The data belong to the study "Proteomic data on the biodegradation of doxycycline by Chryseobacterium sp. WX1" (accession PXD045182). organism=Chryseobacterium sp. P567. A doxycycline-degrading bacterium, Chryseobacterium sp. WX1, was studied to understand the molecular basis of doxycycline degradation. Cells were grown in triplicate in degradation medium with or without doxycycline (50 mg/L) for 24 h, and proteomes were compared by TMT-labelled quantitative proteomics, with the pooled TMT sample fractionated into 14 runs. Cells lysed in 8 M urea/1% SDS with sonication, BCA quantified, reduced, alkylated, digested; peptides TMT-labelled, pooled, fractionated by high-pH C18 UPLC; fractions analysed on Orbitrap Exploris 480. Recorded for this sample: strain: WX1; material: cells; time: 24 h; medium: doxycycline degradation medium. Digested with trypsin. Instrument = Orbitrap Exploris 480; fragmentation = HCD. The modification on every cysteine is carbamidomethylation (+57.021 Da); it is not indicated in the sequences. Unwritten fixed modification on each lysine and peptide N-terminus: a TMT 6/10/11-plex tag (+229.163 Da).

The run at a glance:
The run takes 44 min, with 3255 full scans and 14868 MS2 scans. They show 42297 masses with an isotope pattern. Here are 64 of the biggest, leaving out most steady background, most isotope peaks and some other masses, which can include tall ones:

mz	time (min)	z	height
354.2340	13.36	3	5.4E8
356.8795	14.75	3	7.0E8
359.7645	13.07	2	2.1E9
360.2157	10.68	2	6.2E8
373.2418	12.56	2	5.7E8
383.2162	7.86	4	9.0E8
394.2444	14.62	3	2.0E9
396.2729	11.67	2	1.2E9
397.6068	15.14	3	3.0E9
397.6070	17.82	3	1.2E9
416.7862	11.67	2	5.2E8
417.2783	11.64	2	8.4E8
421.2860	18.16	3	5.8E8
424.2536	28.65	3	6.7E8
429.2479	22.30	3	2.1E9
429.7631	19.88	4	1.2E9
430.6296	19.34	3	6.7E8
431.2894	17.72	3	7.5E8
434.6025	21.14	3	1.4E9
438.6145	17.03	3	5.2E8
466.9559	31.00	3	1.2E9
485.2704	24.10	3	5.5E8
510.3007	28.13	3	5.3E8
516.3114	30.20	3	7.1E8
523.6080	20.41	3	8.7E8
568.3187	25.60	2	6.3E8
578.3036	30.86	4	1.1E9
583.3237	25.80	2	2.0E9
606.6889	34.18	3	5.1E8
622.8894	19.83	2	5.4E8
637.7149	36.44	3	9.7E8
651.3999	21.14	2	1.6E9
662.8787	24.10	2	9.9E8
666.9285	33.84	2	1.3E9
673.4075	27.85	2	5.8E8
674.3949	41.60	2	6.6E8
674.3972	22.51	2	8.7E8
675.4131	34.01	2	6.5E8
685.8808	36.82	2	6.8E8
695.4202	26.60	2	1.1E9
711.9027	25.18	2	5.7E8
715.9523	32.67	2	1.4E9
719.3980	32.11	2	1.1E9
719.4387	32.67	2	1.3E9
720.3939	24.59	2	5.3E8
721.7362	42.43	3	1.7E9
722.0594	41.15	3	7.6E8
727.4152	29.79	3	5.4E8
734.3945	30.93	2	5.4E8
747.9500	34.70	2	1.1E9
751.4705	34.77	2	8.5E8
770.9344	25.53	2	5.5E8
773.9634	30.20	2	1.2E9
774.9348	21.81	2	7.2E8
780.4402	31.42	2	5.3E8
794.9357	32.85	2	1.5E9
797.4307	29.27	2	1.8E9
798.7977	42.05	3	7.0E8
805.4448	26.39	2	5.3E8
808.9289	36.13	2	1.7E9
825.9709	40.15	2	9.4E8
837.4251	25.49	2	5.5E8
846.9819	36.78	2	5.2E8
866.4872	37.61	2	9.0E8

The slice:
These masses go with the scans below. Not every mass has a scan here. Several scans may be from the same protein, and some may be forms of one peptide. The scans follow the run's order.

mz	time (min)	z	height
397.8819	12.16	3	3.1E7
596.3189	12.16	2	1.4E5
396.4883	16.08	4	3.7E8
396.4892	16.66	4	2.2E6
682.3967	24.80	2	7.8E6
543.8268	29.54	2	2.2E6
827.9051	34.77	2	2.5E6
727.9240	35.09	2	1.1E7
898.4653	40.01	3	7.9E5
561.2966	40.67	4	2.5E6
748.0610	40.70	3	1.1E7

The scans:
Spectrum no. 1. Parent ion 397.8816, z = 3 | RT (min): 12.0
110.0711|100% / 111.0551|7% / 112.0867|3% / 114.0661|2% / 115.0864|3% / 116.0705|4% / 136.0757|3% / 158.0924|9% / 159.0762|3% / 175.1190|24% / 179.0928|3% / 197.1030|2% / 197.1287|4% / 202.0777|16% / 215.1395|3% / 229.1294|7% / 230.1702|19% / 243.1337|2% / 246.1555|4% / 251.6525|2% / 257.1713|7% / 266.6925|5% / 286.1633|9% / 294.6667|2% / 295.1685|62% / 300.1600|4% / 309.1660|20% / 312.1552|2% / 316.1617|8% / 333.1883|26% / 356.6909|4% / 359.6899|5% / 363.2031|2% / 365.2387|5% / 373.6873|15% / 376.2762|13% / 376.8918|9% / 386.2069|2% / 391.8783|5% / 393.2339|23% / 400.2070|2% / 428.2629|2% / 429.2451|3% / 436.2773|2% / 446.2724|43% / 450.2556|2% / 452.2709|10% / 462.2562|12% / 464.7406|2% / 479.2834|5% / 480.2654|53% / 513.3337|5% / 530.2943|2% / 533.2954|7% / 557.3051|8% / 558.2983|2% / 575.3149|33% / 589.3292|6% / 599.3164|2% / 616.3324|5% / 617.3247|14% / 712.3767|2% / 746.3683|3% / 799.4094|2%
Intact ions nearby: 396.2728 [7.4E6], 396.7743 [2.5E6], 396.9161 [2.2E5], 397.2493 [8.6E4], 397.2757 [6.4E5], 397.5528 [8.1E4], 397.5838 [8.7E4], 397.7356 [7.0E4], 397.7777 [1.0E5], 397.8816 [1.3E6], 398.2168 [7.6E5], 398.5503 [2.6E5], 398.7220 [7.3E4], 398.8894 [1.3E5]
Fragment matches:
* 175.1190 = y(1) +R
* 246.1555 = y(2) +A
* 333.1883 = y(3) +S
* 446.2724 = y(4) +L
* 575.3149 = y(5) +E
* 712.3767 = y(6) +H
* 356.6909 = y(6)(2+)
* 799.4094 = y(7) +S
* 400.2070 = y(7)(2+)
* 393.2339 = b(1) +Y
* 480.2654 = b(2) +S
* 617.3247 = b(3) +H
* 309.1660 = b(3)(2+)
* 746.3683 = b(4) +E
* 373.6873 = b(4)(2+)
* 158.0924 = y(1)-17
* 229.1294 = y(2)-17
* 316.1617 = y(3)-17
* 428.2629 = y(4)-18
* 429.2451 = y(4)-17
* 557.3051 = y(5)-18
* 462.2562 = b(2)-18
* 599.3164 = b(3)-18
* 300.1600 = b(3)-18(2+)
* 464.7406 = b(6)-18(2+)
* 365.2387 = a(1)
* 452.2709 = a(2)
* 589.3292 = a(3)
* 391.8783 = precursor-18(3+)
* 159.0762 = int SA
* 215.1395 = int EL-28
* 243.1337 = int EL
* 110.0711 = imm. H
* 112.0867 = imm. R-17
* 136.0757 = imm. Y
* 230.1702 = whole tag
Top hit: YSHELSAR (0.99)
Source protein: GNAT family N-acetyltransferase (EG352_00190, A0AAD0YS47, Chryseobacterium indologenes)

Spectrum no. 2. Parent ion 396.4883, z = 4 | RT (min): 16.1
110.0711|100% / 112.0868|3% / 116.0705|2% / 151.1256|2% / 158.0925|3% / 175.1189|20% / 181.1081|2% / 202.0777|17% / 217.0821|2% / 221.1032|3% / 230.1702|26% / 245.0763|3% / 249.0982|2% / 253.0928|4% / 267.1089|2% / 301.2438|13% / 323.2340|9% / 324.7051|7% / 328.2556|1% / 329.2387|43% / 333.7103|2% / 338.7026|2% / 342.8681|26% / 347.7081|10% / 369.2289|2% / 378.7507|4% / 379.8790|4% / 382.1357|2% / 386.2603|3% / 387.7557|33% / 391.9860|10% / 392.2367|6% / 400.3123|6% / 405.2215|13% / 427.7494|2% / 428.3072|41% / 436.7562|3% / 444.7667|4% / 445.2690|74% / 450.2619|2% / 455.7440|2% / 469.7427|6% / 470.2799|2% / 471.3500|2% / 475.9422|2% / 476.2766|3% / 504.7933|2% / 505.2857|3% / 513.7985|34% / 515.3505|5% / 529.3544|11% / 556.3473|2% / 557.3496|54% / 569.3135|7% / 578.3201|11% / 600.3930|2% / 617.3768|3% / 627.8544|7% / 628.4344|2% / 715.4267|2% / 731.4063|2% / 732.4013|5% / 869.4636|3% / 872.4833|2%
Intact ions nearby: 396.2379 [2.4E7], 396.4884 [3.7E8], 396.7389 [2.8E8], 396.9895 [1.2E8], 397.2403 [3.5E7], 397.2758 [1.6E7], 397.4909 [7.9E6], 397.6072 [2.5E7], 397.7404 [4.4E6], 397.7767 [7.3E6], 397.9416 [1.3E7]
Fragment matches:
* 175.1189 = y(1) +R
* 323.2340 = y(3)(2+) +LK
* 387.7557 = y(4)(2+) +E
* 445.2690 = y(5)(2+) +D
* 513.7985 = y(6)(2+) +H
* 342.8681 = y(6)(3+)
* 578.3201 = y(7)(2+) +E
* 627.8544 = y(8)(2+) +V
* 329.2387 = b(1) +V
* 428.3072 = b(2) +V
* 557.3496 = b(3) +E
* 347.7081 = b(4)(2+) +H
* 405.2215 = b(5)(2+) +D
* 469.7427 = b(6)(2+) +E
* 470.2799 = b(8)(3+) +LK
* 158.0925 = y(1)-17
* 515.3505 = y(2)-17
* 628.4344 = y(3)-17
* 378.7507 = y(4)-18(2+)
* 436.7562 = y(5)-17(2+)
* 504.7933 = y(6)-18(2+)
* 505.2857 = y(6)-17(2+)
* 569.3135 = y(7)-18(2+)
* 338.7026 = b(4)-18(2+)
* 301.2438 = a(1)
* 400.3123 = a(2)
* 529.3544 = a(3)
* 391.9860 = precursor-18(4+)
* 217.0821 = int DE-28
* 245.0763 = int DE
* 249.0982 = int EH-18
* 253.0928 = int HD
* 267.1089 = int EH
* 382.1357 = int EHD
* 471.3500 = int LK
* 600.3930 = int ELK
* 110.0711 = imm. H
* 112.0868 = imm. R-17
* 230.1702 = whole tag
* 392.2367 = precursor-18(4+) iso1
Top hit: VVEHDELKR (0.99)
Source protein: Acetyl-coenzyme A carboxylase carboxyl transferase subunit beta (accD, A0AAD1DWL6, Chryseobacterium indologenes)

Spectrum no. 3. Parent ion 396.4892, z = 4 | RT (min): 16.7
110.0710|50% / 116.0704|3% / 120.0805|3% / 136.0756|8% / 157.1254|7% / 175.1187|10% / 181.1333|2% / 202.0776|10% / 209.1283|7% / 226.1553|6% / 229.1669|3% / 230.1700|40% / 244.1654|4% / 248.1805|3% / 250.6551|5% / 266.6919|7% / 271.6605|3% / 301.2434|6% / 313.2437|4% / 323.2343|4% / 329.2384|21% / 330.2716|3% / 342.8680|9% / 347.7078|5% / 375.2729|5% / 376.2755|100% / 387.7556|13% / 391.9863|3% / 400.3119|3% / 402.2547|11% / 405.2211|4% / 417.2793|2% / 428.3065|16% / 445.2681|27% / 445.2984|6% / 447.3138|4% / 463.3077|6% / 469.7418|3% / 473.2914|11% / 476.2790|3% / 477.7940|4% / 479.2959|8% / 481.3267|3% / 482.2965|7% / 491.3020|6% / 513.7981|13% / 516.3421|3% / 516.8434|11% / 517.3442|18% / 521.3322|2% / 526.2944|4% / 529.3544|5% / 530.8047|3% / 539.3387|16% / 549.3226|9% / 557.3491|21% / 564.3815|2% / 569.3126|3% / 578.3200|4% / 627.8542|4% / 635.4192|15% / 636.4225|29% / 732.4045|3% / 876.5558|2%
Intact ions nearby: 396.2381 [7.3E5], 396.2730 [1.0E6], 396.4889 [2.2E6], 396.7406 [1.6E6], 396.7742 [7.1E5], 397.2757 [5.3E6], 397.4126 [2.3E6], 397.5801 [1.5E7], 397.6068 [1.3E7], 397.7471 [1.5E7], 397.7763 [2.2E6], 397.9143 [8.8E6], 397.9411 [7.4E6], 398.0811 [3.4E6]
Same precursor as scan 2. The peaks in common include scan 2's y(1), y(3)(2+), y(4)(2+), y(5)(2+), y(6)(2+), y(6)(3+), y(7)(2+) and y(8)(2+).
Fragment matches:
* 175.1187 = y(1) +R
* 266.6919 = y(2)(2+) +K
* 323.2343 = y(3)(2+) +L
* 387.7556 = y(4)(2+) +E
* 445.2681 = y(5)(2+) +D
* 513.7981 = y(6)(2+) +H
* 342.8680 = y(6)(3+)
* 578.3200 = y(7)(2+) +E
* 627.8542 = y(8)(2+) +V
* 329.2384 = b(1) +V
* 428.3065 = b(2) +V
* 557.3491 = b(3) +E
* 347.7078 = b(4)(2+) +H
* 405.2211 = b(5)(2+) +D
* 469.7418 = b(6)(2+) +E
* 569.3126 = y(7)-18(2+)
* 539.3387 = b(3)-18
* 301.2434 = a(1)
* 400.3119 = a(2)
* 529.3544 = a(3)
* 391.9863 = precursor-18(4+)
* 110.0710 = imm. H
* 230.1700 = whole tag
Top hit: VVEHDELKR (0.99)
Source protein: Acetyl-coenzyme A carboxylase carboxyl transferase subunit beta (accD, A0AAD1DWL6, Chryseobacterium indologenes)

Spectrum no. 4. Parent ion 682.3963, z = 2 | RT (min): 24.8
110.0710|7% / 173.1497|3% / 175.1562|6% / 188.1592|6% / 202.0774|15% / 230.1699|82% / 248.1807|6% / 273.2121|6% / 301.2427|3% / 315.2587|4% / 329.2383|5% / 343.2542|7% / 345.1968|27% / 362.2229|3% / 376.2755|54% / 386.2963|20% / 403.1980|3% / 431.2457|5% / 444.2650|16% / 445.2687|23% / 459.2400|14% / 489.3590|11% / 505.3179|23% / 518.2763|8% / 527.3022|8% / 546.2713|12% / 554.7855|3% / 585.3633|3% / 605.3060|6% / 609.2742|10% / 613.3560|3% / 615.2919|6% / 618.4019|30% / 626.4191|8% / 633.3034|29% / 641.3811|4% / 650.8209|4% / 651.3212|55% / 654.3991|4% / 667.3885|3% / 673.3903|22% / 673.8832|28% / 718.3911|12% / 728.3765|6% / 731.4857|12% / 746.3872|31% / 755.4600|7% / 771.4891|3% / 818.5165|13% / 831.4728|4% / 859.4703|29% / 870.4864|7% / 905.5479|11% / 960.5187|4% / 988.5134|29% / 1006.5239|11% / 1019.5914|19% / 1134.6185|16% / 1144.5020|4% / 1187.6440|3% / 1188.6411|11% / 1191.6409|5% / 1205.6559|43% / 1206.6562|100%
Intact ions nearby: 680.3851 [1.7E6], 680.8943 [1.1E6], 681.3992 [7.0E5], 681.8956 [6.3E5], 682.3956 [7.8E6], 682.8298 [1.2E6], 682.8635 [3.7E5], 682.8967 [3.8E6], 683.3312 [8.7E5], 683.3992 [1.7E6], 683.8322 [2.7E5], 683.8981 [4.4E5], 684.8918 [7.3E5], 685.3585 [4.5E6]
Fragment matches:
* 376.2755 = y(1) +K
* 489.3590 = y(2) +I
* 618.4019 = y(3) +E
* 731.4857 = y(4) +I
* 818.5165 = y(5) +S
* 431.2457 = b(2) +NS
* 546.2713 = b(3) +D
* 633.3034 = b(4) +S
* 746.3872 = b(5) +I
* 988.5134 = b(7) +EI
* 615.2919 = b(4)-18
* 728.3765 = b(5)-18
* 518.2763 = a(3)
* 605.3060 = a(4)
* 718.3911 = a(5)
* 960.5187 = a(7)
* 673.3903 = precursor-18(2+)
* 673.8832 = precursor-17(2+)
* 230.1699 = whole tag
Top hit: NSDSIEIK (0.90)
Source protein: Uncharacterized protein (QX233_02325, A0AAJ1R417, Chryseobacterium gambrini)

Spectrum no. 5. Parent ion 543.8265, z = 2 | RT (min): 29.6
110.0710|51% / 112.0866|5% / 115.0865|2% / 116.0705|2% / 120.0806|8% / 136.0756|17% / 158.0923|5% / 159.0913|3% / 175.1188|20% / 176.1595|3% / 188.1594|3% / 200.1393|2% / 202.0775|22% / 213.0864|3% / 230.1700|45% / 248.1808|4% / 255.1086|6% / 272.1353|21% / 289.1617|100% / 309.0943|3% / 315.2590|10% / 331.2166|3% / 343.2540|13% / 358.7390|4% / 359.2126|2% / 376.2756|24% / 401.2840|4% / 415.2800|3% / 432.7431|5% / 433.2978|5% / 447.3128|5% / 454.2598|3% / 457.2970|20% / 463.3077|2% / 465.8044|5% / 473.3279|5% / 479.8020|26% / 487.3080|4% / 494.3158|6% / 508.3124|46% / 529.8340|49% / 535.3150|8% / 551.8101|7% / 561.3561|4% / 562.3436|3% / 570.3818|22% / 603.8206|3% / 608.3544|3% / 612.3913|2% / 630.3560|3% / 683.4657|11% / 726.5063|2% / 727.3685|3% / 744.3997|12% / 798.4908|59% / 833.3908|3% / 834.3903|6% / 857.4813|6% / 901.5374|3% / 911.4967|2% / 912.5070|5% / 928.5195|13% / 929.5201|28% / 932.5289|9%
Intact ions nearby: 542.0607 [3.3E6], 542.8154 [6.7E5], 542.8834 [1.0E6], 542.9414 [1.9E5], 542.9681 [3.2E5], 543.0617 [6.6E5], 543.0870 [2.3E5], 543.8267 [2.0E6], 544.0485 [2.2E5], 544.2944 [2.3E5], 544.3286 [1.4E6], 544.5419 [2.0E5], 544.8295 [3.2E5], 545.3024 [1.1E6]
Fragment matches:
* 175.1188 = y(1) +R
* 289.1617 = y(2) +N
* 630.3560 = y(5) +ILD
* 744.3997 = y(6) +N
* 343.2540 = b(1) +I
* 457.2970 = b(2) +N
* 570.3818 = b(3) +I
* 683.4657 = b(4) +L
* 798.4908 = b(5) +D
* 158.0923 = y(1)-17
* 272.1353 = y(2)-17
* 727.3685 = y(6)-17
* 315.2590 = a(1)
* 535.3150 = precursor-17(2+)
* 112.0866 = imm. R-17
* 230.1700 = whole tag
Top hit: INILDNR (0.85) / something unlisted (0.15)
Source protein: Carboxypeptidase-like regulatory domain-containing protein (EU348_16000, A0A411DQE6, Chryseobacterium indologenes)

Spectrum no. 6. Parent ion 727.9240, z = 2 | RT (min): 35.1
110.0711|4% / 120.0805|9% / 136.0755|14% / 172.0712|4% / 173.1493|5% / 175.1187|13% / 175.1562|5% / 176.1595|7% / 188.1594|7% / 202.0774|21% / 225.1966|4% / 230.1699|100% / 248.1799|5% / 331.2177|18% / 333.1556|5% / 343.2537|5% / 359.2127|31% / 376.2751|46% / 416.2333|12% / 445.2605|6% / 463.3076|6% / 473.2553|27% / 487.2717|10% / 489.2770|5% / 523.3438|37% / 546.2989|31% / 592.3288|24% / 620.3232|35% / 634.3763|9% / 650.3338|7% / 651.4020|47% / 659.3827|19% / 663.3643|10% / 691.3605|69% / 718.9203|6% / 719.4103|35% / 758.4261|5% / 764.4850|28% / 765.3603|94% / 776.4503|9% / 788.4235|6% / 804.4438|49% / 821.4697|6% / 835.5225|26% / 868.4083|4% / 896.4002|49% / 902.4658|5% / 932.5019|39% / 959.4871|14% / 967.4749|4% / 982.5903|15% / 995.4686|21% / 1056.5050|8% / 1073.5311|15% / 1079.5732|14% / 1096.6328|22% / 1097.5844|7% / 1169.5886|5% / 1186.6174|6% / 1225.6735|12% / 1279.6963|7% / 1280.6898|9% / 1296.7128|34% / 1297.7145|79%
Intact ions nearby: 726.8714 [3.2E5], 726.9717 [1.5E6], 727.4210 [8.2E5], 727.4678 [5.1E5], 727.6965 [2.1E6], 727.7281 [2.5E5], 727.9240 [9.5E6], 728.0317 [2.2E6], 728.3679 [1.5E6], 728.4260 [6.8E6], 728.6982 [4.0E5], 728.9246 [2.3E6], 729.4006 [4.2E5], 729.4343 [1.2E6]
Fragment matches:
* 376.2751 = y(1) +K
* 523.3438 = y(2) +F
* 651.4020 = y(3) +Q
* 764.4850 = y(4) +I
* 835.5225 = y(5) +A
* 982.5903 = y(6) +F
* 1096.6328 = y(7) +N
* 359.2127 = b(1) +E
* 473.2553 = b(2) +N
* 620.3232 = b(3) +F
* 691.3605 = b(4) +A
* 804.4438 = b(5) +I
* 932.5019 = b(6) +Q
* 1079.5732 = b(7) +F
* 634.3763 = y(3)-17
* 331.2177 = a(1)
* 445.2605 = a(2)
* 592.3288 = a(3)
* 663.3643 = a(4)
* 776.4503 = a(5)
* 718.9203 = precursor-18(2+)
* 719.4103 = precursor-17(2+)
* 333.1556 = int NFA
* 120.0805 = imm. F
* 230.1699 = whole tag
Top hit: ENFAIQFK (0.99)
Source protein: Carboxypeptidase-like regulatory domain-containing protein (EU348_16000, A0A411DQE6, Chryseobacterium indologenes)

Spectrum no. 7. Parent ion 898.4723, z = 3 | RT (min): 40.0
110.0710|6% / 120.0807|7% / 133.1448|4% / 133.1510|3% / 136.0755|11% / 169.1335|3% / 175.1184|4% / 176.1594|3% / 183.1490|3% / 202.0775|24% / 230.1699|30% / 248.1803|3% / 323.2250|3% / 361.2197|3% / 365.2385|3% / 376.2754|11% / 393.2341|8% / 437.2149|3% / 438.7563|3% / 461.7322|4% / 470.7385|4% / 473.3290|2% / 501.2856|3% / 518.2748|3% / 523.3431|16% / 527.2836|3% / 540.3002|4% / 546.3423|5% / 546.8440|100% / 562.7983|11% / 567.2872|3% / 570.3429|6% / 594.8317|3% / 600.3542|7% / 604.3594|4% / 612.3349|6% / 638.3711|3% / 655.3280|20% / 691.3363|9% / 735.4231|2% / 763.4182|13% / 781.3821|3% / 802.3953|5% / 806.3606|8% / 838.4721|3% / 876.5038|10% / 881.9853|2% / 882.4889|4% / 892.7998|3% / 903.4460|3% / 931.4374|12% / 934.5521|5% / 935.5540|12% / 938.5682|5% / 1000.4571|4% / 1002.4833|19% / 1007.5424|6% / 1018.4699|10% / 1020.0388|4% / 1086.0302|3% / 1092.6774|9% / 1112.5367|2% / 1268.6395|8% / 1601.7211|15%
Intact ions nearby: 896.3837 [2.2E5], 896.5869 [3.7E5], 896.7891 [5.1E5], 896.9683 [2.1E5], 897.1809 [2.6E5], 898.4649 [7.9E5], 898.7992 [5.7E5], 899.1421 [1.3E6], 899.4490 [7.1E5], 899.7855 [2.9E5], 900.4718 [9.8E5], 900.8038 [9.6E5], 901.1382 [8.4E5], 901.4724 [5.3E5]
Fragment matches:
* 376.2754 = y(1) +K
* 523.3431 = y(2) +F
* 638.3711 = y(3) +D
* 1092.6774 = y(5) +PK
* 546.8440 = y(5)(2+)
* 604.3594 = y(6)(2+) +D
* 838.4721 = y(10)(2+)
* 881.9853 = y(11)(2+) +S
* 1020.0388 = y(13)(2+) +FE
* 393.2341 = b(1) +Y
* 540.3002 = b(2) +F
* 655.3280 = b(3) +D
* 802.3953 = b(4) +F
* 931.4374 = b(5) +E
* 1018.4699 = b(6) +S
* 1601.7211 = b(11)
* 1086.0302 = b(14)(2+) +PKD
* 1000.4571 = b(6)-18
* 365.2385 = a(1)
* 903.4460 = a(5)
* 892.7998 = precursor-17(3+)
* 570.3429 = int DPK
* 120.0807 = imm. F
* 136.0755 = imm. Y
* 230.1699 = whole tag
* 882.4889 = y(11)(2+) iso1
Top hit: YFDFESPIEEDPKDFK (0.99)
Source protein: Carboxypeptidase-like regulatory domain-containing protein (EU348_16000, A0A411DQE6, Chryseobacterium indologenes)

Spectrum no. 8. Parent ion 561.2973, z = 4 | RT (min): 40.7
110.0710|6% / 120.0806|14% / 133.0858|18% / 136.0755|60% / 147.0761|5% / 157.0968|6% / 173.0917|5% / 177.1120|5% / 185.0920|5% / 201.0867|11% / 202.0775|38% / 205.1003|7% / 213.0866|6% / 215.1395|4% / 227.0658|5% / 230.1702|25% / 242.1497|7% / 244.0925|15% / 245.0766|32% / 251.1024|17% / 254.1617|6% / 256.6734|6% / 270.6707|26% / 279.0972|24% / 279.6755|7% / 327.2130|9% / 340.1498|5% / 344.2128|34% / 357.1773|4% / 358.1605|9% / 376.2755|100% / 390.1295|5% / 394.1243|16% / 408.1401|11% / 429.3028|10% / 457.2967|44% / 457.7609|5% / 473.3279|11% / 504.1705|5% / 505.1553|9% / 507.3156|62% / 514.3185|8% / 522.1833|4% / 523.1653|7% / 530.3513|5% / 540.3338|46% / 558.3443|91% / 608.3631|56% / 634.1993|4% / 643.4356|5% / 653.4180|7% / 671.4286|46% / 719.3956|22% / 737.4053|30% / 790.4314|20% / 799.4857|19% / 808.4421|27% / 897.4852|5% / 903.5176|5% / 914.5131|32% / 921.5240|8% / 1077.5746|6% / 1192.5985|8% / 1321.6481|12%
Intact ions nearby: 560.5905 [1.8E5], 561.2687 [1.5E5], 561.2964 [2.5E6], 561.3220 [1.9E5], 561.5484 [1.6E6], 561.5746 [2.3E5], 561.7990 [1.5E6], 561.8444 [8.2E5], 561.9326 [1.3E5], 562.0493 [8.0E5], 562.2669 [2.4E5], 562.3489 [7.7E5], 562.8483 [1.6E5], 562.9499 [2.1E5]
Fragment matches:
* 376.2755 = y(1) +K
* 507.3156 = y(2) +M
* 254.1617 = y(2)(2+)
* 608.3631 = y(3) +T
* 737.4053 = y(4) +E
* 808.4421 = y(5) +A
* 921.5240 = y(6) +L
* 344.2128 = b(1) +N
* 457.2967 = b(2) +L
* 558.3443 = b(3) +T
* 671.4286 = b(4) +L
* 799.4857 = b(5) +Q
* 914.5131 = b(6) +D
* 1077.5746 = b(7) +Y
* 1192.5985 = b(8) +D
* 1321.6481 = b(9) +E
* 719.3956 = y(4)-18
* 790.4314 = y(5)-18
* 903.5176 = y(6)-18
* 540.3338 = b(3)-18
* 653.4180 = b(4)-18
* 897.4852 = b(6)-17
* 429.3028 = a(2)
* 530.3513 = a(3)
* 643.4356 = a(4)
* 173.0917 = int AE-28
* 201.0867 = int AE
* 215.1395 = int LT
* 227.0658 = int DE-18
* 242.1497 = int LQ
* 244.0925 = int QD
* 245.0766 = int DE
* 251.1024 = int DY-28
* 279.0972 = int DY
* 340.1498 = int DEL-18
* 357.1773 = int LQD
* 358.1605 = int DEL
* 390.1295 = int YDE-18
* 394.1243 = int DYD
* 408.1401 = int YDE
* 522.1833 = int QDYD
* 523.1653 = int DYDE
* 136.0755 = imm. Y
* 230.1702 = whole tag
Top hit: NLTLQDYDELAETMK (0.99)
Source protein: a variant or close relative of GNAT family N-acetyltransferase (EG352_00190, A0AAD0YS47, Chryseobacterium indologenes)

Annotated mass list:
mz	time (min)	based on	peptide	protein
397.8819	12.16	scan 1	YSHELSAR	GNAT family N-acetyltransferase (A0AAD0YS47)
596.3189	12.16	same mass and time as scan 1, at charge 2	YSHELSAR	GNAT family N-acetyltransferase (A0AAD0YS47)
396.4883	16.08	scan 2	VVEHDELKR	accD
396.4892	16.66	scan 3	VVEHDELKR	accD
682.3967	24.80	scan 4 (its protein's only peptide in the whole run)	NSDSIEIK	Uncharacterized protein (A0AAJ1R417) (rests on one peptide)
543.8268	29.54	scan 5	INILDNR	Carboxypeptidase-like regulatory domain-containing protein (A0A411DQE6)
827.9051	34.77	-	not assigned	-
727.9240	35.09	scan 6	ENFAIQFK	Carboxypeptidase-like regulatory domain-containing protein (A0A411DQE6)
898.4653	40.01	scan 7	YFDFESPIEEDPKDFK	Carboxypeptidase-like regulatory domain-containing protein (A0A411DQE6)
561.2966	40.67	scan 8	NLTLQDYDELAETMK	a variant or close relative of GNAT family N-acetyltransferase (A0AAD0YS47)
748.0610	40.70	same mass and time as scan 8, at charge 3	NLTLQDYDELAETMK	a variant or close relative of GNAT family N-acetyltransferase (A0AAD0YS47)

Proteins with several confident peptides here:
- Scans 1 and 8: 2 peptides of GNAT family N-acetyltransferase (EG352_00190, A0AAD0YS47, Chryseobacterium indologenes) or of its close relatives.
- Scans 5, 6 and 7: 3 peptides of Carboxypeptidase-like regulatory domain-containing protein (EU348_16000, A0A411DQE6, Chryseobacterium indologenes). These scans cover residues 202-208, 356-371 and 786-793 of its 799 residues.